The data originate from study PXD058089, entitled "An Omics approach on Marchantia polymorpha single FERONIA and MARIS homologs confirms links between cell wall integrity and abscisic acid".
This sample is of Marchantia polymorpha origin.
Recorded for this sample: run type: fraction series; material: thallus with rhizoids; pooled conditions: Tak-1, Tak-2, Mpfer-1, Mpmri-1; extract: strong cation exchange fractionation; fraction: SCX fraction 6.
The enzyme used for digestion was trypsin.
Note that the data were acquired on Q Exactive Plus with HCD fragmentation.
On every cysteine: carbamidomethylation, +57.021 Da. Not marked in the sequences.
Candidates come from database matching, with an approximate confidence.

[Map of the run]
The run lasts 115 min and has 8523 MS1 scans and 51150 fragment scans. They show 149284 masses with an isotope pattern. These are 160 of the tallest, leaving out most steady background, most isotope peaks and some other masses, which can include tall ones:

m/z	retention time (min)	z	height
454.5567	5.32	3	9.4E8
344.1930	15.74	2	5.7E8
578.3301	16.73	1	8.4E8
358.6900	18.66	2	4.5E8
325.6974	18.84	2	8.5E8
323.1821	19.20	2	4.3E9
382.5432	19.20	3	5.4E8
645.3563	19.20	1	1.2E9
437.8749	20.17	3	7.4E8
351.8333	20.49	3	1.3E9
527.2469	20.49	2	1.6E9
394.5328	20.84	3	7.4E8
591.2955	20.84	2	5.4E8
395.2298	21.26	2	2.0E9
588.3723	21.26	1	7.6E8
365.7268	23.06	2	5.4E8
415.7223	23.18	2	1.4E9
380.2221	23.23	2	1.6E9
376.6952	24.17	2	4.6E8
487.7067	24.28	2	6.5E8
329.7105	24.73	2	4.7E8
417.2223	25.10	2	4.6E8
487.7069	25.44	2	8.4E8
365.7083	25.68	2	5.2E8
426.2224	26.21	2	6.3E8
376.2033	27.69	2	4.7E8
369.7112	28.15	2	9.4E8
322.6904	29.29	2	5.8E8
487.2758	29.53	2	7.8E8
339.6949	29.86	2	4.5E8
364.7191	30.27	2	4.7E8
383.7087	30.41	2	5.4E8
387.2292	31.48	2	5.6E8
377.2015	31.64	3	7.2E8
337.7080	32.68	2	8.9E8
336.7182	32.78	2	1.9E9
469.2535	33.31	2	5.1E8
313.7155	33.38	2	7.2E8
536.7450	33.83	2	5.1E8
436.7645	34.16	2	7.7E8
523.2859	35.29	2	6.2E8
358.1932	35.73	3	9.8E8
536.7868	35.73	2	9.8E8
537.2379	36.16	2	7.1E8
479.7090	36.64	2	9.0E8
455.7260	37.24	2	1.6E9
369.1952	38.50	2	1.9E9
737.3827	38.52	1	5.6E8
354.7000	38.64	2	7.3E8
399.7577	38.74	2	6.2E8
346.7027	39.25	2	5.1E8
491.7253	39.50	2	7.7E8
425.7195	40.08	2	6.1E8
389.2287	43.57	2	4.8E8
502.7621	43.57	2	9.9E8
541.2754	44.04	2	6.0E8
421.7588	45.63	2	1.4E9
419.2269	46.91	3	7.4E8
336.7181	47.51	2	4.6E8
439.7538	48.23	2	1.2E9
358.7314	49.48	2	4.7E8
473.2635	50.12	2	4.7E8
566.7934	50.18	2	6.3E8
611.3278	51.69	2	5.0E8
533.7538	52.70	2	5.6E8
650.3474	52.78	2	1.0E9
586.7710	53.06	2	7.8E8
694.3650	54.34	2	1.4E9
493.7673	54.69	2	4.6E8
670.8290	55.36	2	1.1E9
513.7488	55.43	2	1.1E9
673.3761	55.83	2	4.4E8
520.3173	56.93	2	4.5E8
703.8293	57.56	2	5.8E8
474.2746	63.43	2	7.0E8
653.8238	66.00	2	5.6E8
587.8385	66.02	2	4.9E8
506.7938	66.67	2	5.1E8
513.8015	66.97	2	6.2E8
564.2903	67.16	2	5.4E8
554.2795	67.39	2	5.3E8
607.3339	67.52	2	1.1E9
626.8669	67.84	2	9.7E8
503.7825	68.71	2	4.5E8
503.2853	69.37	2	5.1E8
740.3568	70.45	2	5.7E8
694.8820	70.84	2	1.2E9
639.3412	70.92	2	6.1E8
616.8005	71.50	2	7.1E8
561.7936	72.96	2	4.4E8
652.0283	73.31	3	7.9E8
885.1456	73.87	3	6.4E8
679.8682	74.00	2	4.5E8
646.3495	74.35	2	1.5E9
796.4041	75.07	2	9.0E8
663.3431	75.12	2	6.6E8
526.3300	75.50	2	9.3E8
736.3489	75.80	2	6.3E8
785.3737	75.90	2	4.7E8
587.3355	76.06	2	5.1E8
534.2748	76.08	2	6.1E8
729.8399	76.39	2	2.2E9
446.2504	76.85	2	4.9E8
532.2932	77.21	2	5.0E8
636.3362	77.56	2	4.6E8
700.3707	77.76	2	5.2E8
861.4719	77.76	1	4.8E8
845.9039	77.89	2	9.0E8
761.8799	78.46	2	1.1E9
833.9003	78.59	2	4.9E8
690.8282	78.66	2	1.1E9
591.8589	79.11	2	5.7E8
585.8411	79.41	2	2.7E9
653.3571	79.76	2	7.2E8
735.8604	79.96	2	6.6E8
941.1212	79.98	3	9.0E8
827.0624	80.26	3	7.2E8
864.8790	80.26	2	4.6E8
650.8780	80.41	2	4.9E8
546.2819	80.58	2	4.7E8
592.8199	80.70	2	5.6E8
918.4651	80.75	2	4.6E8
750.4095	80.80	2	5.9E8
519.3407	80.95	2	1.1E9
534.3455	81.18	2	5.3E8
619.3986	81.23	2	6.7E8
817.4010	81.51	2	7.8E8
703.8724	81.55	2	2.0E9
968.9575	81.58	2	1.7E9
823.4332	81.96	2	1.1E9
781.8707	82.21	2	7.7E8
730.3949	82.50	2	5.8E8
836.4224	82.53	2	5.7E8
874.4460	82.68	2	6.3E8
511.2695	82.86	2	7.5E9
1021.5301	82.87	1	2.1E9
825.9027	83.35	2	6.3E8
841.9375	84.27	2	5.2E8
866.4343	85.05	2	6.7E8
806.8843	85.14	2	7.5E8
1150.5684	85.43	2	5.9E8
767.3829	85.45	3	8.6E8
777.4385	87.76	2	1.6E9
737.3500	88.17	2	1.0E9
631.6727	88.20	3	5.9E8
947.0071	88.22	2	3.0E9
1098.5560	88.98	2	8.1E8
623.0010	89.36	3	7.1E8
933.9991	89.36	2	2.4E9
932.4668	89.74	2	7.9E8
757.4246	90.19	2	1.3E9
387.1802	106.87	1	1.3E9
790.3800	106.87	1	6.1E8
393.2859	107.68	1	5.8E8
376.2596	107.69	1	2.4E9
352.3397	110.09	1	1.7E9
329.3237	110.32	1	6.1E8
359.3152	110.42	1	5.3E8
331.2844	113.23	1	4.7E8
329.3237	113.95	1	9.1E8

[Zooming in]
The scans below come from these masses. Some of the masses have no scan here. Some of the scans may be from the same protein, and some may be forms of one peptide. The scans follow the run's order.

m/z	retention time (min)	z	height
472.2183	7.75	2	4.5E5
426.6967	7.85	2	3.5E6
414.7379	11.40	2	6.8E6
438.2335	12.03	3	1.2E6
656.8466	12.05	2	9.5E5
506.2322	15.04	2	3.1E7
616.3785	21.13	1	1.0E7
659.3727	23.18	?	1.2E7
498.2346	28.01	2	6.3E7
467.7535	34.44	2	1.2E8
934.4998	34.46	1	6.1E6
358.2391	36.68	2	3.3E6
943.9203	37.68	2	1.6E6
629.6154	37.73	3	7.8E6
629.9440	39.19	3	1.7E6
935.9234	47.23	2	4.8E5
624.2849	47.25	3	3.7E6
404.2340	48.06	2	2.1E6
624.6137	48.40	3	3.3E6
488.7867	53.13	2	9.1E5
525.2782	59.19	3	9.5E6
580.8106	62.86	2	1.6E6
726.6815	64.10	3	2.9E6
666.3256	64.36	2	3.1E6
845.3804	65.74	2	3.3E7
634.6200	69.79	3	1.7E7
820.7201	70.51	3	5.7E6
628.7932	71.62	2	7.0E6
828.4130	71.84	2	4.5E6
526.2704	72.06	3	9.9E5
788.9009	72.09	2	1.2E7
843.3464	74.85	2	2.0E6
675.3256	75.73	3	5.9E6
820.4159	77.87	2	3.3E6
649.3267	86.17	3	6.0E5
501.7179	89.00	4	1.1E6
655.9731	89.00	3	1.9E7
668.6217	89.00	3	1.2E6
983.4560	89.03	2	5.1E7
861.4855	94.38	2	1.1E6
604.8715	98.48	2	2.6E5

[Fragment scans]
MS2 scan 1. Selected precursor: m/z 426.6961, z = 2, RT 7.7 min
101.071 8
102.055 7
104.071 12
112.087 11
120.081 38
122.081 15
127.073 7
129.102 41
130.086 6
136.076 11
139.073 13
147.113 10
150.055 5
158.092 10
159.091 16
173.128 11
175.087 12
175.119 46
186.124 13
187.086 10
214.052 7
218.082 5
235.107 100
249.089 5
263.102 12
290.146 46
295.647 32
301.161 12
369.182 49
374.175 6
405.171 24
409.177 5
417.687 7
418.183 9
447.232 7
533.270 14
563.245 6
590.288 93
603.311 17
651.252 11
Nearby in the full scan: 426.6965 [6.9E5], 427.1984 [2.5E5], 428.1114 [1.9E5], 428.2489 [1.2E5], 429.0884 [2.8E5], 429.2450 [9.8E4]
Ions assigned: y1 175.119; y2 290.146; y3 405.171; y4 533.270; y5 590.288; y5++ 295.647; y6++ 369.182; b2 263.102; b5 563.245; y1-NH3 158.092; a2 235.107; p-H2O++ 417.687; p-NH3++ 418.183; int. GK 186.124; immonium R-NH3 112.087; immonium F 120.081
Peptide: DFGKDDR 0.99

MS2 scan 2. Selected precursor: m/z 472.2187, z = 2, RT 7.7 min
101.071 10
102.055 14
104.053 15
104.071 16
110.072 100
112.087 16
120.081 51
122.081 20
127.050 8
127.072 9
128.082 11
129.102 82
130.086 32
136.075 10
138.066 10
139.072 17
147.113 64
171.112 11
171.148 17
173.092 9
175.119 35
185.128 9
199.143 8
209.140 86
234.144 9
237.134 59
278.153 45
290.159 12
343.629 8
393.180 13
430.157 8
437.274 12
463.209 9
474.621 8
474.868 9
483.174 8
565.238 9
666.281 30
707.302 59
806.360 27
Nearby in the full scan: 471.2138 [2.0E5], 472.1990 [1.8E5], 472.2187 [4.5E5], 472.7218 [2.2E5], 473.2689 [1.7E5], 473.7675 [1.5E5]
Ions assigned: y1 147.113; y2 278.153; y3 393.180; y7 707.302; b2 237.134; b7 666.281; y1-H2O 129.102; y1-NH3 130.086; b3-H2O 290.159; a2 209.140; p-H2O++ 463.209; int. VA 171.112; immonium M 104.053; immonium H 110.072
Peptide: HVAGADDMK 0.99

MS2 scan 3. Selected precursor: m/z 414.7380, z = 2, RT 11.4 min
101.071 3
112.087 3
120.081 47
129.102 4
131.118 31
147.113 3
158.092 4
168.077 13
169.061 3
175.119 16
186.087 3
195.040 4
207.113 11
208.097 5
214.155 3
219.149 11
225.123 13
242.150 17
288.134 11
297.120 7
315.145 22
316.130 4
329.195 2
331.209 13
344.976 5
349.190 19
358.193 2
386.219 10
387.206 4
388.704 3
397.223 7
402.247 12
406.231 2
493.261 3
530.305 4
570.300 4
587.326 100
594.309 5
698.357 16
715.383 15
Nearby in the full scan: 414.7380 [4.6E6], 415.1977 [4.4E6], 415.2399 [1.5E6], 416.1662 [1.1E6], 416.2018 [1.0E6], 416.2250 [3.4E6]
Ions assigned: y1 175.119; y3 331.209; y4 402.247; y5 530.305; y6 587.326; y7 715.383; y7++ 358.193; b2 242.150; y1-NH3 158.092; y6-NH3 570.300; y7-NH3 698.357; b2-NH3 225.123; a2 214.155; int. QG 186.087; immonium Q 101.071; immonium R-NH3 112.087
Peptide: LQGQAGVR 0.99

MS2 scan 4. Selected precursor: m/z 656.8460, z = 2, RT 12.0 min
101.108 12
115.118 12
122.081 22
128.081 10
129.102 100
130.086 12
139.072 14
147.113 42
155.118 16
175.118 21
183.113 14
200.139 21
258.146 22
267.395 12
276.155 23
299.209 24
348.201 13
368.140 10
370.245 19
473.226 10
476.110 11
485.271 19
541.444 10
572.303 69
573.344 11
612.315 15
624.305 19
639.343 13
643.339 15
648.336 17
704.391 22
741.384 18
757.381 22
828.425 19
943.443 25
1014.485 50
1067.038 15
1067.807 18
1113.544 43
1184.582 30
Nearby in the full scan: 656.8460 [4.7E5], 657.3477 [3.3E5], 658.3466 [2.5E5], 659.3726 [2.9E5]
Ions assigned: y1 147.113; y2 276.155; y5 572.303; y6 643.339; y7 757.381; y8 828.425; y9 943.443; y10 1014.485; y11 1113.544; y12 1184.582; b2 200.139; b3 299.209; b4 370.245; b5 485.271; b8 741.384; y1-H2O 129.102; y1-NH3 130.086; y2-H2O 258.146; b2-NH3 183.113; a1 101.108; p-NH3++ 648.336
Peptide: KAVADANAPAQEK 0.99

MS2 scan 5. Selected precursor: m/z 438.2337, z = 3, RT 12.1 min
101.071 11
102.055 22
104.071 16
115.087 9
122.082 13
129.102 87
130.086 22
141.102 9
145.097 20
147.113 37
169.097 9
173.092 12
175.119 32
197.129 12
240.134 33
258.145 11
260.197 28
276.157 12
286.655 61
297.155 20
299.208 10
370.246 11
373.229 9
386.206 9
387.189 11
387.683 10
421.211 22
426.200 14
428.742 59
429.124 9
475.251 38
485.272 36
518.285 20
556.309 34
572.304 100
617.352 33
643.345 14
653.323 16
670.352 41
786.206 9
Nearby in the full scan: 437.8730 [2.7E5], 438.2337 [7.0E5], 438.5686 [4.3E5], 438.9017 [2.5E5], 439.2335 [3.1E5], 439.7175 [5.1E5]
Same neutral mass as scan 4, in a different charge state and at about the same time. Shared peaks include that scan's b3, b4, b5, y1, y2, y5 and y6.
Ions assigned: y1 147.113; y2 276.157; y4 475.251; y5 572.304; y5++ 286.655; y6 643.345; b3 299.208; b4 370.246; b5 485.272; b6 556.309; b7 670.352; y1-H2O 129.102; y1-NH3 130.086; y2-H2O 258.145; y3-H2O 386.206; y3-NH3 387.189; b3-H2O++ 141.102; b7-NH3 653.323; int. AP 169.097; int. APA 240.134; int. PAQ 297.155; int. PAQE 426.200; immonium Q 101.071; immonium E 102.055
Peptide: KAVADANAPAQEK 0.99

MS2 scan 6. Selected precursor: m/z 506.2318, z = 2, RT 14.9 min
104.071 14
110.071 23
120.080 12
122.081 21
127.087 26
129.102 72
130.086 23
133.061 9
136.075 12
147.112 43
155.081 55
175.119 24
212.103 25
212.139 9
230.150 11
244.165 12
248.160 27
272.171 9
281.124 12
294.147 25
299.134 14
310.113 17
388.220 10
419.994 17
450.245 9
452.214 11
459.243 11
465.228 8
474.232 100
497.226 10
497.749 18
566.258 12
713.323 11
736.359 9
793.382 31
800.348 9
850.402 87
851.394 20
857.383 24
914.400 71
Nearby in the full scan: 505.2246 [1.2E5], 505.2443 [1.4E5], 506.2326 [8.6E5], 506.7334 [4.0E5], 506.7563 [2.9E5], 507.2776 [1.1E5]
Ions assigned: y1 147.112; y2 294.147; y4 452.214; y5 566.258; y6 713.323; y7 800.348; y8 857.383; y9 914.400; b2 155.081; b3 212.103; b4 299.134; y1-H2O 129.102; y1-NH3 130.086; y2-CH4SO 230.150; y4-CH4SO 388.220; y7-CH4SO 736.359; y8-CH4SO 793.382; y9-CH4SO 850.402; b4-H2O 281.124; a2 127.087; p-CH4SO++ 474.232; p-H2O++ 497.226; immonium F 120.080
Peptide: PGGSFNSAM[Oxidation]K 0.99

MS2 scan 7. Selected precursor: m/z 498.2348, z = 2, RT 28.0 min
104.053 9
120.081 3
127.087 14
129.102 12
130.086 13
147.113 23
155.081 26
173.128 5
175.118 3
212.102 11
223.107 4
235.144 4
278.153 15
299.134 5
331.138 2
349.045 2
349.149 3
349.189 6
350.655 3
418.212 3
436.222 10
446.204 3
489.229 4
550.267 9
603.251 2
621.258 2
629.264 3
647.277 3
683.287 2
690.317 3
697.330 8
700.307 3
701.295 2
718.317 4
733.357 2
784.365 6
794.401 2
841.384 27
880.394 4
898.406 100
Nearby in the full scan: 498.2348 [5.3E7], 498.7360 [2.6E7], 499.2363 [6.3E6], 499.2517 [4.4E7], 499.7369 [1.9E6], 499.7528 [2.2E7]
Relative to scan 6, this peptide measures about 15.99 Da lighter. Shared peaks include that scan's b2, b3, b4 and y1. Moved by the same mass: scan 6's y2 to 278.153, y4 to 436.222, y5 to 550.267, y6 to 697.330, y7 to 784.365.
Ions assigned: y1 147.113; y2 278.153; y3 349.189; y4 436.222; y5 550.267; y6 697.330; y7 784.365; y8 841.384; y9 898.406; b2 155.081; b3 212.102; b4 299.134; b5 446.204; b7 647.277; b8 718.317; y1-H2O 129.102; y1-NH3 130.086; y4-H2O 418.212; y9-H2O 880.394; b7-H2O 629.264; b8-H2O 700.307; a2 127.087; a8 690.317; p-H2O++ 489.229; int. SFN-H2O 331.138; int. SFN 349.149; immonium M 104.053; immonium F 120.081
Peptide: PGGSFNSAMK 0.99

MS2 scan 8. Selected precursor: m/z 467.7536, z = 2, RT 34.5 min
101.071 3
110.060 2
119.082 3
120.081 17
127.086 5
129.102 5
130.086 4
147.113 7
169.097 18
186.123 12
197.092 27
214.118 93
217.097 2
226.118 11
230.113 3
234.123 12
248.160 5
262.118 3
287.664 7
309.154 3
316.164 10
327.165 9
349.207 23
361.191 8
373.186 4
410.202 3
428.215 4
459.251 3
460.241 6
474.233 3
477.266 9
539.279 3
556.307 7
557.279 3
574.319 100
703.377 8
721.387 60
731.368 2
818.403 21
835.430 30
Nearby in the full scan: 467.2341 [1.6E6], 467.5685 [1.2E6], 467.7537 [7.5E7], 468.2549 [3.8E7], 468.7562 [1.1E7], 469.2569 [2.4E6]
Ions assigned: y1 147.113; y2 248.160; y3 349.207; y4 477.266; y5 574.319; y5++ 287.664; y6 721.387; y7 835.430; b2 214.118; b3 361.191; y1-H2O 129.102; y1-NH3 130.086; y4-H2O 459.251; y4-NH3 460.241; y5-H2O 556.307; y6-H2O 703.377; y7-NH3 818.403; b2-NH3 197.092; a2 186.123; int. PQ 226.118; int. QT 230.113; int. NF-CO 234.123; int. NF 262.118; int. PQT-H2O 309.154; int. PQT 327.165; int. FPQ 373.186; int. PQTT 428.215; int. FPQT 474.233; immonium Q 101.071; immonium F 120.081
Peptide: VNFPQTTK 0.99

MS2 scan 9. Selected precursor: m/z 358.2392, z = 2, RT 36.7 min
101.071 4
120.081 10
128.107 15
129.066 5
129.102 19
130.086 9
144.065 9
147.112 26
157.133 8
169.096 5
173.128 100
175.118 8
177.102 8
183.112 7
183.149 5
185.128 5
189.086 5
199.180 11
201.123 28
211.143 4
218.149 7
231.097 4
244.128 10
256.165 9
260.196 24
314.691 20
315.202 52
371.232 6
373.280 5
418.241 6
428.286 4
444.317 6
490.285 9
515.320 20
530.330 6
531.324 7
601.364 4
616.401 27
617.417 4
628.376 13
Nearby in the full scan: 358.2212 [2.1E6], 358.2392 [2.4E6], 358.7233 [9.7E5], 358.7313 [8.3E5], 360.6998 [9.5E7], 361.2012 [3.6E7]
Ions assigned: y1 147.112; y2 260.196; y3 373.280; y4 444.317; y6 616.401; b2 201.123; y1-H2O 129.102; y1-NH3 130.086; b2-H2O 183.112; a2 173.128; int. AI-CO 157.133; int. AI 185.128; int. TAA 244.128; int. AAI 256.165
Peptide: VTAAILK 0.99

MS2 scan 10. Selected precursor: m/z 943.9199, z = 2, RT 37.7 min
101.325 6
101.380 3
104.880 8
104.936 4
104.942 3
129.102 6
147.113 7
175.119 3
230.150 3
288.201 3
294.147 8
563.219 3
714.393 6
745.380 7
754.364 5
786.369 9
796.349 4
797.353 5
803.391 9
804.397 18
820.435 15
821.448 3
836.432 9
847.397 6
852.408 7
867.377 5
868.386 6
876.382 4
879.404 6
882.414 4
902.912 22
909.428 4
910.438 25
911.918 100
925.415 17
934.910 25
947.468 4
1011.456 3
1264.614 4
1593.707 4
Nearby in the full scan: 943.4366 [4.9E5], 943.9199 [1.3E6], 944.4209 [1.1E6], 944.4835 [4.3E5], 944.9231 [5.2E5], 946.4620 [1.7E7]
Ions assigned: y1 147.113; y2 294.147; y10 1011.456; y12 1264.614; y15++ 786.369; y17++ 879.404; b8 876.382; b16 1593.707; b16++ 797.353; y1-H2O 129.102; y2-CH4SO 230.150; y17-CH4SO++ 847.397; p-CH4SO++ 911.918; p-H2O++ 934.910
Peptide: EGEGYSPRPGGSFNSAM[Oxidation]K 0.90

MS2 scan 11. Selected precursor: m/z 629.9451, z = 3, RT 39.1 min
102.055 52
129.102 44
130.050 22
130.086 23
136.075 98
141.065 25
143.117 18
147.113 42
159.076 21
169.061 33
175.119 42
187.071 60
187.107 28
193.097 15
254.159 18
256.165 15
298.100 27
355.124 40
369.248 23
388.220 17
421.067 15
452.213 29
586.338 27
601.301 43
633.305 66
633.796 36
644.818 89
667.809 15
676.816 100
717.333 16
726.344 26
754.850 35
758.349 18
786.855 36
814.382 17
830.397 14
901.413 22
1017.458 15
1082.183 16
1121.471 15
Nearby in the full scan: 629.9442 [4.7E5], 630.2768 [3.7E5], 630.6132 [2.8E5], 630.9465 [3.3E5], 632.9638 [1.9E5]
Ions assigned: y1 147.113; y4 452.213; y12++ 633.305; y13++ 676.816; y14++ 758.349; y15++ 786.855; b2 187.071; y1-H2O 129.102; y1-NH3 130.086; y4-CH4SO 388.220; y12-CH4SO++ 601.301; y13-CH4SO++ 644.818; y13-H2O++ 667.809; y14-CH4SO++ 726.344; b2-H2O 169.061; b3-H2O 298.100; b4-H2O 355.124; a1 102.055; a2 159.076; int. PR 254.159; immonium Y 136.075
Peptide: EGEGYSPRPGGSFN[Deamidated]SAM[Oxidation]K 0.80

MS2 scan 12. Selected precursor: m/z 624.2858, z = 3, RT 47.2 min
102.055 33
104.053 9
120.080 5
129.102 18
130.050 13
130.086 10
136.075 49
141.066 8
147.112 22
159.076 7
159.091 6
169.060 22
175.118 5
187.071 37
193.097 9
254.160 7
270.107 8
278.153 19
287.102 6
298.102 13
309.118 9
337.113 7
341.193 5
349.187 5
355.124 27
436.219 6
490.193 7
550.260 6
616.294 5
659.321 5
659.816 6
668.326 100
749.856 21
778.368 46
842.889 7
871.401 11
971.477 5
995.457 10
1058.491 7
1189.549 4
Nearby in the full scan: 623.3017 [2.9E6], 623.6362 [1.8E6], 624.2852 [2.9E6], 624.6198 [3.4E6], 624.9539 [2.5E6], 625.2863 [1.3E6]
Relative to scan 10, this peptide measures about 15.99 Da lighter. Shared peaks include that scan's y1. Moved by the same mass, divided by the ion's charge: scan 10's y2 to 278.153, y10 to 995.457, y15++ to 778.368, y17++ to 871.401.
Ions assigned: y1 147.112; y2 278.153; y3 349.187; y4 436.219; y5 550.260; y10 995.457; y13++ 668.326; y14++ 749.856; y15++ 778.368; y16++ 842.889; y17++ 871.401; b2 187.071; y1-H2O 129.102; y1-NH3 130.086; y12-NH3++ 616.294; y13-H2O++ 659.321; y13-NH3++ 659.816; b2-H2O 169.060; b3-H2O 298.102; b4-H2O 355.124; a1 102.055; a2 159.076; int. PR 254.160; int. SPR 341.193; immonium M 104.053; immonium F 120.080; immonium Y 136.075
Peptide: EGEGYSPRPGGSFNSAMK 0.99

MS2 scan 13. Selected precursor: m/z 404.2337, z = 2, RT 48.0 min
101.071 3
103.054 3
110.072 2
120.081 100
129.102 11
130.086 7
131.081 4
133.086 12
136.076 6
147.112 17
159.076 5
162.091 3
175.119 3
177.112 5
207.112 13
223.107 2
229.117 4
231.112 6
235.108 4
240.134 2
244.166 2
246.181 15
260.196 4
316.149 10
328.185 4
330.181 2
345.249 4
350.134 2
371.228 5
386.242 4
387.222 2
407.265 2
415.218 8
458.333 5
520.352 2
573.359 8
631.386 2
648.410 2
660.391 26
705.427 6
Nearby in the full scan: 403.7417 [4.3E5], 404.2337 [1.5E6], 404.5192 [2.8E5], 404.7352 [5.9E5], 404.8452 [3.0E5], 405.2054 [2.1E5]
Ions assigned: y1 147.112; y2 246.181; y3 345.249; y4 458.333; y5 573.359; y6 660.391; b2 235.108; b3 350.134; y1-H2O 129.102; y1-NH3 130.086; a2 207.112; int. DL 229.117; int. SDL 316.149; int. DLV 328.185; int. SDLV 415.218; immonium F 120.081
Peptide: FSDLVVK 0.99
Probably mixed in: TGQLFLK [z=2] - b2 159.076; y2 260.196; y3 407.265; y4 520.352; y5 648.410; y6 705.427

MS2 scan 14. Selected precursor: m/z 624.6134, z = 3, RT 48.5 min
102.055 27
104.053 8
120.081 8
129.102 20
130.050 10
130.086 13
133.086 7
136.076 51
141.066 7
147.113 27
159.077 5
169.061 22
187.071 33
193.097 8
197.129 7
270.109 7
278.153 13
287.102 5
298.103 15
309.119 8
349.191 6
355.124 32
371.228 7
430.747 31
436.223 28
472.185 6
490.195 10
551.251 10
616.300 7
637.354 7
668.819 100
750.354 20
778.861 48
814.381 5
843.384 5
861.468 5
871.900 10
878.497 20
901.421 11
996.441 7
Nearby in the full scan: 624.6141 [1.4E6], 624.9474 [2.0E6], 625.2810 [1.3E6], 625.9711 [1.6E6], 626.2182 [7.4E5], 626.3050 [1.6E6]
Against scan 12, this peptide measures about 0.98 Da heavier. Shared peaks include scan 12's b2, y1, y2, y3 and y4. Moved by the same mass, divided by the ion's charge: that scan's y5 to 551.251, y10 to 996.441, y13++ to 668.819, y14++ to 750.354, y15++ to 778.861.
Ions assigned: y1 147.113; y2 278.153; y3 349.191; y4 436.223; y5 551.251; y10 996.441; y13++ 668.819; y14++ 750.354; y15++ 778.861; y16++ 843.384; y17++ 871.900; b2 187.071; y1-H2O 129.102; y1-NH3 130.086; y12-H2O++ 616.300; b2-H2O 169.061; b3-H2O 298.103; b4-H2O 355.124; a1 102.055; a2 159.077; immonium M 104.053; immonium F 120.081; immonium Y 136.076
Peptide: EGEGYSPRPGGSFN[Deamidated]SAMK 0.98

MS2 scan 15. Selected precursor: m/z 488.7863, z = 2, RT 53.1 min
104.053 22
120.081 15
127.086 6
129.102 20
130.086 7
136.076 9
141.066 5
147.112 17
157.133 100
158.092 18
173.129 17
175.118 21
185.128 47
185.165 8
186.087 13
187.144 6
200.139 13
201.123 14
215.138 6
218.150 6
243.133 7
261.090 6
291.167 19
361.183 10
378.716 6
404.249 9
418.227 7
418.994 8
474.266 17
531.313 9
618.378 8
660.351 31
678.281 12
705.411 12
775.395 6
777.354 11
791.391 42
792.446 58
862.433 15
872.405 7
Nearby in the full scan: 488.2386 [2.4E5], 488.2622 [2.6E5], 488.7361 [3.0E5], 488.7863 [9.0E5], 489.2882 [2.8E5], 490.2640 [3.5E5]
Ions assigned: y1 147.112; y3 291.167; y4 404.249; y6 618.378; y7 705.411; y8 792.446; b2 185.128; y1-H2O 129.102; y1-NH3 130.086; a2 157.133; int. LS-CO 173.129; int. TL-CO 187.144; int. LS 201.123; int. TL 215.138
Peptide: ALSSTLLSGK 0.99

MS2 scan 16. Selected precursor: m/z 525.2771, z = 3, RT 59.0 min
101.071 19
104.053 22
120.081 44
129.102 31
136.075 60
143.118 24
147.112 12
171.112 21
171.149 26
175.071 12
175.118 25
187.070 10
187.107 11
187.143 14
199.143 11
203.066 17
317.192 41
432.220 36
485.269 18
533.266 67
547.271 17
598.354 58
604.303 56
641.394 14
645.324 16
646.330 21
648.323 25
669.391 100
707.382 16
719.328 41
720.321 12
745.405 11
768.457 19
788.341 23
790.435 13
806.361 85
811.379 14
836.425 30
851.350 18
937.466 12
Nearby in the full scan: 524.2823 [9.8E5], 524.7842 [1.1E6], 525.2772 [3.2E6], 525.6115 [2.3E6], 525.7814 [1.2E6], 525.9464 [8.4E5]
Ions assigned: y1 175.118; y3 317.192; y4 432.220; y5 533.266; y6 604.303; y7 719.328; y8 806.361; b5 485.269; b6 598.354; b7 669.391; b8 768.457; a7 641.394; int. IG-CO 143.118; int. IG 171.112; int. SD-CO 175.071; int. AD 187.070; int. VS 187.107; int. SD 203.066
Peptide: KADIGIAVSDATDAAR 0.99

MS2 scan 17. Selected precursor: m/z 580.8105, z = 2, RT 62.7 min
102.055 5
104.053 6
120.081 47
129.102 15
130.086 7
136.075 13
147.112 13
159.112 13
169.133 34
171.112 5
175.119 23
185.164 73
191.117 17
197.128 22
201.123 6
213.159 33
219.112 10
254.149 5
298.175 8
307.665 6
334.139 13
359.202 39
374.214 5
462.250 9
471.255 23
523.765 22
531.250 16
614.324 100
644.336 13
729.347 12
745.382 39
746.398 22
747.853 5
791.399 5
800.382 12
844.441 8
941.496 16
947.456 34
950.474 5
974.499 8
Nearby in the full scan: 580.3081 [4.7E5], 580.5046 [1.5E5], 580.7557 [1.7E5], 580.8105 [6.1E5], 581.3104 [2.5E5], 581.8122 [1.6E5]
Ions assigned: y1 175.119; y3 359.202; y5 531.250; y6 644.336; y7 745.382; y9 941.496; y9++ 471.255; b2 219.112; y9-H2O++ 462.250; a2 191.117; int. PVT 298.175; immonium F 120.081
Peptide: FAPVTLGDPSR selected as M+1 0.99

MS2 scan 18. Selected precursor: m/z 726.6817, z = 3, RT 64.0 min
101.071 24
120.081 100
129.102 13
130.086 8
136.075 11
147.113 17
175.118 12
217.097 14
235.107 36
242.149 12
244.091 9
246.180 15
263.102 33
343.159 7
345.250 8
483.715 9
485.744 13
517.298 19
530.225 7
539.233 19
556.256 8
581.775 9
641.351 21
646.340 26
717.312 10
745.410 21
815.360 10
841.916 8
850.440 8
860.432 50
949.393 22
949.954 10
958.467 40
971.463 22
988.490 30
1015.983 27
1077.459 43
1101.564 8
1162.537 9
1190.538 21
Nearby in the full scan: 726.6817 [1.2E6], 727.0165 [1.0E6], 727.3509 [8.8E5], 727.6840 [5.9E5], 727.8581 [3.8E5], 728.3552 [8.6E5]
Ions assigned: y1 147.113; y2 246.180; y3 345.250; y5 517.298; y6 646.340; y7 745.410; y8 860.432; y9 988.490; y10 1101.564; y15++ 850.440; y17++ 958.467; y18++ 1015.983; b2 263.102; b8 949.393; b9 1077.459; b9++ 539.233; b10 1190.538; b12++ 717.312; y1-H2O 129.102; y1-NH3 130.086; y9-NH3 971.463; y9-H2O++ 485.744; y15-NH3++ 841.916; y17-NH3++ 949.954; b9-H2O++ 530.225; a2 235.107; int. QI 242.149; int. QD 244.091; int. QDV 343.159; immonium Q 101.071; immonium F 120.081
Peptide: FDSEQRGEQIQDVEGDVVK 0.99

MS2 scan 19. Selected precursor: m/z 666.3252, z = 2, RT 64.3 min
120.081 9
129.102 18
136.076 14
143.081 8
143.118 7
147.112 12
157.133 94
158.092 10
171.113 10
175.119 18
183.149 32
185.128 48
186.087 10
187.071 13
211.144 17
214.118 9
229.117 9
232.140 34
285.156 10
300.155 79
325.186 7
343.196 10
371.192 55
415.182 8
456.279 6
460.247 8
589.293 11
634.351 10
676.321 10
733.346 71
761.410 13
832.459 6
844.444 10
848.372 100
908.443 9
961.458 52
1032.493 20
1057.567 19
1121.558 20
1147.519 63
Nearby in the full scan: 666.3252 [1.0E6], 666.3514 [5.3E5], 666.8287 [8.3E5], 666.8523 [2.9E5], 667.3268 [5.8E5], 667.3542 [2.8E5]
Ions assigned: y1 175.119; y2 232.140; y4 460.247; y5 589.293; y6 676.321; y7 733.346; y8 848.372; y9 961.458; y10 1032.493; y11 1147.519; b2 185.128; b3 300.155; b4 371.192; y1-NH3 158.092; a2 157.133; a4 343.196; int. DA 187.071; int. ID 229.117; int. DALD 415.182
Peptide: AIDALDGSELDGR 0.99

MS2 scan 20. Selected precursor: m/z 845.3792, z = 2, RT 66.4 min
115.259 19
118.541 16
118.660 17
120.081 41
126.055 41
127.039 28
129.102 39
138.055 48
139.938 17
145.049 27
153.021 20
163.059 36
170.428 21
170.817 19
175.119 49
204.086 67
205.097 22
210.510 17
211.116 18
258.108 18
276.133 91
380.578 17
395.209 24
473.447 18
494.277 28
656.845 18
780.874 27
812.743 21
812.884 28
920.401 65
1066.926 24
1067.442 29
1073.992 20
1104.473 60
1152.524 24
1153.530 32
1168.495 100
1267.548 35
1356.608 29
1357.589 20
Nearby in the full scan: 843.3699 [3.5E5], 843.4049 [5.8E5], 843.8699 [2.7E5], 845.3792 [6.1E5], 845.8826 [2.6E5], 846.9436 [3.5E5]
Ions assigned: y1 175.119; y8 920.401; y9 1067.442; y10 1168.495; y11 1267.548; b2 205.097; b3 276.133; immonium F 120.081
Peptide: GFAFVTM[Oxidation]STNEDAQR 0.99

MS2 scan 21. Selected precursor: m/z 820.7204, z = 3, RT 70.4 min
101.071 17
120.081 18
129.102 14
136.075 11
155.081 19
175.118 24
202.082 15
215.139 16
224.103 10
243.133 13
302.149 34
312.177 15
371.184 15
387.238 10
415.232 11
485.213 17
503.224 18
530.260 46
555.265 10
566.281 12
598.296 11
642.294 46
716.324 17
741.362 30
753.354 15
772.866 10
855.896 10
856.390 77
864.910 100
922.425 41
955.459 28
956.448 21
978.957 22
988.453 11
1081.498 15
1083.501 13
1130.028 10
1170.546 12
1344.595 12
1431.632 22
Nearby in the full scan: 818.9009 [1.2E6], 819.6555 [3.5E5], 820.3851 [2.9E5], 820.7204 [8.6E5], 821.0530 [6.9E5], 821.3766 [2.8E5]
Ions assigned: y1 175.118; y2 312.177; y4 555.265; y5 642.294; y6 741.362; y6++ 371.184; y7 856.390; y8 955.459; y10 1170.546; y13 1431.632; y13++ 716.324; y14++ 772.866; y16++ 864.910; y17++ 922.425; y18++ 978.957; y21+++ 753.354; b3 202.082; b6 503.224; y16-H2O++ 855.896; b6-H2O 485.213; b7-H2O 598.296; int. PG 155.081; int. PGF 302.149; int. PGFI 415.232; int. PGFID 530.260; immonium Q 101.071; immonium F 120.081
Peptide: GGSPGFIDPSISSSSQVDVSNEHR selected as M+1 0.99

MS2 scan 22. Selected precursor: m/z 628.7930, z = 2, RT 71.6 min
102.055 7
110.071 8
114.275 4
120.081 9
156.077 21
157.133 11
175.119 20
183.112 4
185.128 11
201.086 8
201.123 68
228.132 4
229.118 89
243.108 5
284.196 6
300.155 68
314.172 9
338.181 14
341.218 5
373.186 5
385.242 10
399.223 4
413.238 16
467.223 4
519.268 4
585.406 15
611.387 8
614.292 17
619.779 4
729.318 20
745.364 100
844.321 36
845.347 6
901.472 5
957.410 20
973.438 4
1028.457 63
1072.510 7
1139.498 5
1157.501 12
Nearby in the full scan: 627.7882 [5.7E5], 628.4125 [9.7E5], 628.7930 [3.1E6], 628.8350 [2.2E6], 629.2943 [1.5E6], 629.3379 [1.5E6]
Ions assigned: y1 175.119; y2 338.181; y3 467.223; y4 614.292; y5 729.318; y8 1028.457; y9 1157.501; b2 229.118; b3 300.155; b4 413.238; y9-H2O 1139.498; a2 201.123; a4 385.242; int. AL-CO 157.133; int. AL 185.128; int. EA 201.086; int. EAL 314.172; immonium E 102.055; immonium F 120.081
Peptide: VEALDDFEYR 0.99

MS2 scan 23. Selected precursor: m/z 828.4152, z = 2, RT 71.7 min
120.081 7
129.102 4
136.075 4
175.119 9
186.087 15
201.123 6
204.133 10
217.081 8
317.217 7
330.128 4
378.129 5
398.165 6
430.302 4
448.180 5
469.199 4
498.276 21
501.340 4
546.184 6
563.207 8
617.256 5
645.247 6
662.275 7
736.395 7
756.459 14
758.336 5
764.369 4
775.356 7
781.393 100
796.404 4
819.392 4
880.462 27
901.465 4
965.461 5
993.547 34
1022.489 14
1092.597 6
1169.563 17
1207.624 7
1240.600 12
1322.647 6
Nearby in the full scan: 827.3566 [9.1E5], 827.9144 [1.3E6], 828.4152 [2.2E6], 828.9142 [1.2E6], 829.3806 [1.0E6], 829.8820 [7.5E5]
Ions assigned: y2 204.133; y3 317.217; y4 430.302; y5 501.340; y8 756.459; y1-H2O 129.102; p-CH4SO++ 796.404; immonium Y 136.075
Peptide: LGM[Oxidation]GTNM[Oxidation]YPSAALLGK 0.90
Probably mixed in: ANFDDVLVPADHVSR [z=2] - y1 175.119; b2 186.087; b4 448.180; y4 498.276; b5 563.207; b6 662.275; b7 775.356; y7 781.393; y8 880.462; y9 993.547

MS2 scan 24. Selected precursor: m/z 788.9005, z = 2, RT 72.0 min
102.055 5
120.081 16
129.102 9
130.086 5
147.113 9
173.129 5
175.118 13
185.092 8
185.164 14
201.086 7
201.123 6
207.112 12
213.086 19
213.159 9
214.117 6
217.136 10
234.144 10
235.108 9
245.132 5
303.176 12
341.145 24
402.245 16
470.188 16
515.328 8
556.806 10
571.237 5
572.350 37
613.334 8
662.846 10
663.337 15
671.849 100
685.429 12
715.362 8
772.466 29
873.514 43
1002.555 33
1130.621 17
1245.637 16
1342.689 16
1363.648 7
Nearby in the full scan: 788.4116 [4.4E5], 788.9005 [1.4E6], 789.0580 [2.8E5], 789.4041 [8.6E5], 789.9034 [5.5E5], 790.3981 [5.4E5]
Ions assigned: y1 175.118; y2 303.176; y3 402.245; y4 515.328; y5 572.350; y6 685.429; y7 772.466; y8 873.514; y9 1002.555; y10 1130.621; y11 1245.637; y12 1342.689; y12++ 671.849; y13++ 715.362; b2 235.108; y10-H2O++ 556.806; y12-H2O++ 662.846; y12-NH3++ 663.337; a2 207.112; int. SL-CO 173.129; int. SP 185.092; int. LV-CO 185.164; int. SL 201.123; int. PD 213.086; int. LV 213.159; int. PDQ 341.145; int. PDQE 470.188; int. PDQET 571.237; immonium E 102.055; immonium F 120.081
Peptide: FSPDQETSLGLVQR 0.99

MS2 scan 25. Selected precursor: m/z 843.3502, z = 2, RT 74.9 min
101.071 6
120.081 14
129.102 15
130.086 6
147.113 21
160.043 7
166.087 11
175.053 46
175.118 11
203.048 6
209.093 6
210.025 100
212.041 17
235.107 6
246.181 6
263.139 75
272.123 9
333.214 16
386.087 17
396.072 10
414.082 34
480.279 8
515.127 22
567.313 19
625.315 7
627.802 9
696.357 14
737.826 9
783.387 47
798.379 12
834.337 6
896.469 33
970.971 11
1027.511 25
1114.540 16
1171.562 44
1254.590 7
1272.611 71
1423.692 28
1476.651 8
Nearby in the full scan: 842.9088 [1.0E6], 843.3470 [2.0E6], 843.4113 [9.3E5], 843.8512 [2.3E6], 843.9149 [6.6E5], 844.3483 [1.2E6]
Ions assigned: nothing assigned
Peptide: not identified

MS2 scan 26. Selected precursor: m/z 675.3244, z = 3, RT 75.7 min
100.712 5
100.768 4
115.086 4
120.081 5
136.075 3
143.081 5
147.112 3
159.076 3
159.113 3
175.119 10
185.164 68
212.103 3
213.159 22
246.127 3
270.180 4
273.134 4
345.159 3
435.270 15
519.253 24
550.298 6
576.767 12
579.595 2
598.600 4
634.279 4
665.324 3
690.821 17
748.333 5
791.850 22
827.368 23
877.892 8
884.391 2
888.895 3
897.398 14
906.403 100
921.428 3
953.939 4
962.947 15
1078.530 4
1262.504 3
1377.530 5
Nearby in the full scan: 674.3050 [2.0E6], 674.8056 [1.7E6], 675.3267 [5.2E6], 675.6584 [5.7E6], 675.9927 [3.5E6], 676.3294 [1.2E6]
Ions assigned: y1 175.119; y3 435.270; y4 550.298; y5 665.324; y8++ 519.253; y9++ 576.767; y10++ 634.279; y11++ 690.821; y12++ 748.333; y13++ 791.850; y14++ 827.368; y15++ 877.892; y16++ 906.403; y17++ 962.947; b2 213.159; b3 270.180; y16-H2O++ 897.398; y17-H2O++ 953.939; a2 185.164; int. GT 159.076; immonium F 120.081
Peptide: VLGTASDLDDTRDDDFLR 0.99

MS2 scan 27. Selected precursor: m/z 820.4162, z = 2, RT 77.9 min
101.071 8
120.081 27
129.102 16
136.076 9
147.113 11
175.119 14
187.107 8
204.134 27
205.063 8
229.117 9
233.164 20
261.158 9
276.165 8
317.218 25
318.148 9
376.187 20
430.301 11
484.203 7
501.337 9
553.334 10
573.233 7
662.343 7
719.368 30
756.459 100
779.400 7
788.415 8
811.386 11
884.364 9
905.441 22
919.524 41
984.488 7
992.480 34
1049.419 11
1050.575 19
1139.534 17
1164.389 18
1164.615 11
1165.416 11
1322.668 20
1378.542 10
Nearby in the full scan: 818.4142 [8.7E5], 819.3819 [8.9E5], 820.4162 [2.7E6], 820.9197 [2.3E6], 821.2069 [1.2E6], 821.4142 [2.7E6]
Compared with scan 23, the neutral mass is about 16.00 Da lighter. Shared peaks include scan 23's y2, y3, y4, y5 and y8.
Ions assigned: y1 147.113; y2 204.134; y3 317.218; y4 430.301; y5 501.337; y8 756.459; y9 919.524; y11 1164.615; y13 1322.668; b3 318.148; b8 884.364; y1-H2O 129.102; y2-NH3 187.107; b6-NH3 573.233; p-CH4SO++ 788.415; int. GM[Oxidation] 205.063; int. PSAALL 553.334; immonium Y 136.076
Peptide: LGM[Oxidation]GTNMYPSAALLGK 0.99
Probably mixed in: LDTGNFSWGSEAVTR [z=2] - y1 175.119; b2 229.117; y2 276.165; y6 662.343; y7 719.368; y8 905.441; y9 992.480

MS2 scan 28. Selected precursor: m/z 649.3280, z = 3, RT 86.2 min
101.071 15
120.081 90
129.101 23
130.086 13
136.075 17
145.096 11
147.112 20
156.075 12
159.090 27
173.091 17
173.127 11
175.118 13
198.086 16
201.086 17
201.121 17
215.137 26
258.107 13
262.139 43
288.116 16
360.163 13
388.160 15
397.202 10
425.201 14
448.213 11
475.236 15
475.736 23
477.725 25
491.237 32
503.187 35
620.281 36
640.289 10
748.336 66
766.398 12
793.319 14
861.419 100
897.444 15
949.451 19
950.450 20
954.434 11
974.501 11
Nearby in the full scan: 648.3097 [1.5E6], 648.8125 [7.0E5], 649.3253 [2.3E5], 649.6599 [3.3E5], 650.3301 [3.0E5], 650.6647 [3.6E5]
Ions assigned: y1 175.118; y4 491.237; y5 620.281; y6 748.336; y7 861.419; y8 974.501; b2 258.107; b4-NH3 425.201; b6-H2O 640.289; a1 101.071
Peptide: QEAIESVNTILQEANMR 0.90

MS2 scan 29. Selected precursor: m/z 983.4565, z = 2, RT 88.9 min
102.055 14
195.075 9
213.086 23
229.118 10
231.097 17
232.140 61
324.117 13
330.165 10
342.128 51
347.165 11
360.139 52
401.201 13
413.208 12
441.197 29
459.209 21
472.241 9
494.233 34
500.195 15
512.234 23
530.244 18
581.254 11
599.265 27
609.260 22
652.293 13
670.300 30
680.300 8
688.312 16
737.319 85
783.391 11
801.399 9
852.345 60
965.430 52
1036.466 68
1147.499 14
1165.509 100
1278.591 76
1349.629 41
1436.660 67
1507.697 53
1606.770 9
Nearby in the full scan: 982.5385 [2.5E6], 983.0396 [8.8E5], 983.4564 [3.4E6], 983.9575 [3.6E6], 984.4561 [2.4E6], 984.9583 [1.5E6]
Ions assigned: y2 232.140; y3 347.165; y4 494.233; y5 609.260; y6 680.300; y7 737.319; y8 852.345; y9 965.430; y10 1036.466; y11 1165.509; y12 1278.591; y13 1349.629; y14 1436.660; y15 1507.697; y16 1606.770; b2 231.097; b3 360.139; b4 459.209; b5 530.244; b7 688.312; b8 801.399; y11-H2O 1147.499; b2-H2O 213.086; b3-H2O 342.128; b4-H2O 441.197; b5-H2O 512.234; b6-H2O 599.265; b7-H2O 670.300; b8-H2O 783.391; a1 102.055; int. EV 229.118; int. TEV 330.165; int. TEVA 401.201
Peptide: ETEVASAIEALDGADFDGR 0.99

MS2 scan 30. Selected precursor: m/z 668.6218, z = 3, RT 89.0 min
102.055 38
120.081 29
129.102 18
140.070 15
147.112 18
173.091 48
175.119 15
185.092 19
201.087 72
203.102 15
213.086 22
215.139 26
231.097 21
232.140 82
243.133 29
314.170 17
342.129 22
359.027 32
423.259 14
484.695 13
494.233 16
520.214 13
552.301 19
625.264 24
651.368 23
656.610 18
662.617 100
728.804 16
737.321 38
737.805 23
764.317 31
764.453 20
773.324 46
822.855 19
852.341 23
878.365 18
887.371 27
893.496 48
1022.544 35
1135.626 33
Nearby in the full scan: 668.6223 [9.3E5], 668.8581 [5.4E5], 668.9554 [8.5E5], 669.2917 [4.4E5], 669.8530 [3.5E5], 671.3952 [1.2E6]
Relative to scan 29, the neutral mass is about 37.95 Da heavier. The peaks in common include that scan's b2, y2, y4, y7 and y8.
Ions assigned: y1 175.119; y2 232.140; y4 494.233; y7 737.321; y8 852.341; y14++ 737.805; y15++ 773.324; y16++ 822.855; y17++ 887.371; b2 231.097; y14-H2O++ 728.804; y15-H2O++ 764.317; y17-H2O++ 878.365; b2-H2O 213.086; b3-H2O 342.129; a1 102.055; a2 203.102; p-H2O+++ 662.617; immonium F 120.081
Peptide: ETEVASAIEALDGADFDGR with a calcium ion in place of two protons (+37.947 Da) (unlocalised) 0.90

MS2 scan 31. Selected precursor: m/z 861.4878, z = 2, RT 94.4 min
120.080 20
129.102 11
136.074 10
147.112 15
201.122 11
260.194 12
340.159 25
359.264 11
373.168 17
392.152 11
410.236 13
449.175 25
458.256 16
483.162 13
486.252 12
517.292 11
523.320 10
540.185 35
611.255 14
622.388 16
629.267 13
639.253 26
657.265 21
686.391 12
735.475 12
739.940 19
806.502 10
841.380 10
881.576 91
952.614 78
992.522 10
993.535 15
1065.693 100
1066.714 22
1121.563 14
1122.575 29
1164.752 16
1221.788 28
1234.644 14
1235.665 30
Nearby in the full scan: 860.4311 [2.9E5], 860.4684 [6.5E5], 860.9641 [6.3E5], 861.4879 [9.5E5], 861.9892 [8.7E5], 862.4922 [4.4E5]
Ions assigned: y1 147.112; y2 260.194; y3 359.264; y8 881.576; y9 952.614; y10 1065.693; y11 1164.752; y12 1221.788; y14++ 739.940; b7 657.265; b9 841.380; y1-H2O 129.102; b5-H2O 483.162; b6-H2O 540.185; b7-H2O 639.253; a7 629.267; int. APIQ 410.236; int. PIQAL 523.320; int. PIQALV 622.388
Peptide: EGGPCGVLAPIQALVLK 0.99

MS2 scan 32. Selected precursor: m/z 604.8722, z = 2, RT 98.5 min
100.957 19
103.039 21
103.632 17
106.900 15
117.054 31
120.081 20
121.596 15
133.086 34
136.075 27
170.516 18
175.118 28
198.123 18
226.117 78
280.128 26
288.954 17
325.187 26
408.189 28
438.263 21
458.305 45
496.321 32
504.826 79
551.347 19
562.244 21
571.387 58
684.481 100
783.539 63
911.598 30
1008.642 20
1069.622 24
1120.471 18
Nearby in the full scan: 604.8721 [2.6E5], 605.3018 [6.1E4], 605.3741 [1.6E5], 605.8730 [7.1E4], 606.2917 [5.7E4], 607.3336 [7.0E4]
Ions assigned: y1 175.118; y4 458.305; y5 571.387; y6 684.481; y7 783.539; y8 911.598; y9 1008.642; y9++ 504.826; y9-NH3++ 496.321; b3-H2O 280.128; b4-H2O 408.189; int. PQ-CO 198.123; int. PQ 226.117; int. PQV 325.187; int. PQVIL 551.347
Peptide: [Acetyl]-GTPQVILGLLR 0.99

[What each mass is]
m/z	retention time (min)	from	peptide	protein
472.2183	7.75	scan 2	HVAGADDMK	Protein MOR1 (A0A176VEP1)
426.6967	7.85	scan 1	DFGKDDR	Plasma membrane ATPase (A0AAF6AYG4)
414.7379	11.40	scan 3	LQGQAGVR	Deubiquitinating enzyme MINDY-3/4 conserved domain-containing protein (A0A176VHR9)
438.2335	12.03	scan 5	KAVADANAPAQEK	Protein MOR1 (A0A176VEP1)
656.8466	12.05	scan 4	KAVADANAPAQEK	Protein MOR1 (A0A176VEP1)
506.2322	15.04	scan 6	PGGSFNSAM[Oxidation]K	RRM domain-containing protein (A0A176W9H5)
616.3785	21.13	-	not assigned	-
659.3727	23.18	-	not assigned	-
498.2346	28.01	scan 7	PGGSFNSAMK	RRM domain-containing protein (A0A176W9H5)
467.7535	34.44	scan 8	VNFPQTTK	RRM domain-containing protein (A0A176W9H5)
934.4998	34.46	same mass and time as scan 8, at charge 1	VNFPQTTK	RRM domain-containing protein (A0A176W9H5)
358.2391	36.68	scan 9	VTAAILK	Protein MOR1 (A0A176VEP1)
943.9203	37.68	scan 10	EGEGYSPRPGGSFNSAM[Oxidation]K	RRM domain-containing protein (A0A176W9H5)
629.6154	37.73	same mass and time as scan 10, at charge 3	EGEGYSPRPGGSFNSAM[Oxidation]K	RRM domain-containing protein (A0A176W9H5)
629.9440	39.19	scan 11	EGEGYSPRPGGSFN[Deamidated]SAM[Oxidation]K (uncertain)	RRM domain-containing protein (A0A176W9H5), if the peptide is right
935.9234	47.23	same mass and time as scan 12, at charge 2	EGEGYSPRPGGSFNSAMK	RRM domain-containing protein (A0A176W9H5)
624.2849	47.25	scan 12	EGEGYSPRPGGSFNSAMK	RRM domain-containing protein (A0A176W9H5)
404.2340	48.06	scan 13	FSDLVVK	Protein MOR1 (A0A176VEP1)
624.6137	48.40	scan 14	EGEGYSPRPGGSFN[Deamidated]SAMK	RRM domain-containing protein (A0A176W9H5)
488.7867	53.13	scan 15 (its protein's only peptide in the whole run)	ALSSTLLSGK	LysM domain-containing protein (A0A176WU63) (rests on one peptide)
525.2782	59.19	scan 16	KADIGIAVSDATDAAR	Plasma membrane ATPase (A0AAF6AYG4)
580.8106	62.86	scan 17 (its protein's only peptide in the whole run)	FAPVTLGDPSR selected as M+1	Uncharacterized protein (A0A176W2I9) (rests on one peptide)
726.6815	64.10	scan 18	FDSEQRGEQIQDVEGDVVK	Protein MOR1 (A0A176VEP1)
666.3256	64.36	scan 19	AIDALDGSELDGR	RRM domain-containing protein (A0A176W9H5)
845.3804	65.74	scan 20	GFAFVTM[Oxidation]STNEDAQR	RRM domain-containing protein (A0A176W9H5)
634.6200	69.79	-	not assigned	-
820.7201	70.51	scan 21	GGSPGFIDPSISSSSQVDVSNEHR selected as M+1	Deubiquitinating enzyme MINDY-3/4 conserved domain-containing protein (A0A176VHR9)
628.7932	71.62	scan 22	VEALDDFEYR	Small ribosomal subunit protein bS18c (A0AAF6BUP3)
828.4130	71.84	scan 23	LGM[Oxidation]GTNM[Oxidation]YPSAALLGK	Plasma membrane ATPase (A0AAF6AYG4)
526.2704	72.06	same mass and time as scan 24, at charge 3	FSPDQETSLGLVQR	Deubiquitinating enzyme MINDY-3/4 conserved domain-containing protein (A0A176VHR9)
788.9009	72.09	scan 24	FSPDQETSLGLVQR	Deubiquitinating enzyme MINDY-3/4 conserved domain-containing protein (A0A176VHR9)
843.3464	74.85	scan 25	not assigned	-
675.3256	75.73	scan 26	VLGTASDLDDTRDDDFLR	Small ribosomal subunit protein bS18c (A0AAF6BUP3)
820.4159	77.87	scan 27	LGM[Oxidation]GTNMYPSAALLGK	Plasma membrane ATPase (A0AAF6AYG4)
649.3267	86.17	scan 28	QEAIESVNTILQEANMR	Protein MOR1 (A0A176VEP1)
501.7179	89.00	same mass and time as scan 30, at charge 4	ETEVASAIEALDGADFDGR with a calcium ion in place of two protons (+37.947 Da) (unlocalised)	RRM domain-containing protein (A0A176W9H5)
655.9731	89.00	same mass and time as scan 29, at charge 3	ETEVASAIEALDGADFDGR	RRM domain-containing protein (A0A176W9H5)
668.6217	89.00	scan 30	ETEVASAIEALDGADFDGR + a calcium ion in place of two protons (+37.947 Da) (site open)	RRM domain-containing protein (A0A176W9H5)
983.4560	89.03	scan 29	ETEVASAIEALDGADFDGR	RRM domain-containing protein (A0A176W9H5)
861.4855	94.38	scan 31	EGGPCGVLAPIQALVLK	Deubiquitinating enzyme MINDY-3/4 conserved domain-containing protein (A0A176VHR9)
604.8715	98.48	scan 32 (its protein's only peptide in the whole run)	[Acetyl]-GTPQVILGLLR	Mitochondrial inner membrane protease subunit 2 (A0A176VCD5) (rests on one peptide)

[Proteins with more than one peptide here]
- Scans 1, 16, 23 and 27: 3 peptides of Plasma membrane ATPase (Mp_3g07710, A0AAF6AYG4). These scans cover residues 525-540, 598-613 and 865-871 of its 946 residues.
- Scans 2, 4, 5, 9, 13, 18 and 28: 6 peptides of Protein MOR1 (AXG93_4273s1120, A0A176VEP1). These scans cover residues 244-256, 1037-1043, 1054-1070, 1183-1191, 1338-1356 and 1814-1820 of its 2195 residues.
- Scans 3, 21, 24 and 31: 4 peptides of Deubiquitinating enzyme MINDY-3/4 conserved domain-containing protein (AXG93_1040s1290, A0A176VHR9). These scans cover residues 311-334, 347-354 and 406-436 of its 879 residues.
- Scans 6, 7, 8, 10, 12, 14, 19, 20, 29 and 30: 6 peptides of RRM domain-containing protein (AXG93_3102s1600, A0A176W9H5). These scans cover residues 138-165, 169-176, 196-213 and 263-281 of its 302 residues. Scan 11 may belong here too.
- Scans 22 and 26: 2 peptides of Small ribosomal subunit protein bS18c (Mp_7g00310, A0AAF6BUP3). These scans cover residues 273-300 of its 481 residues.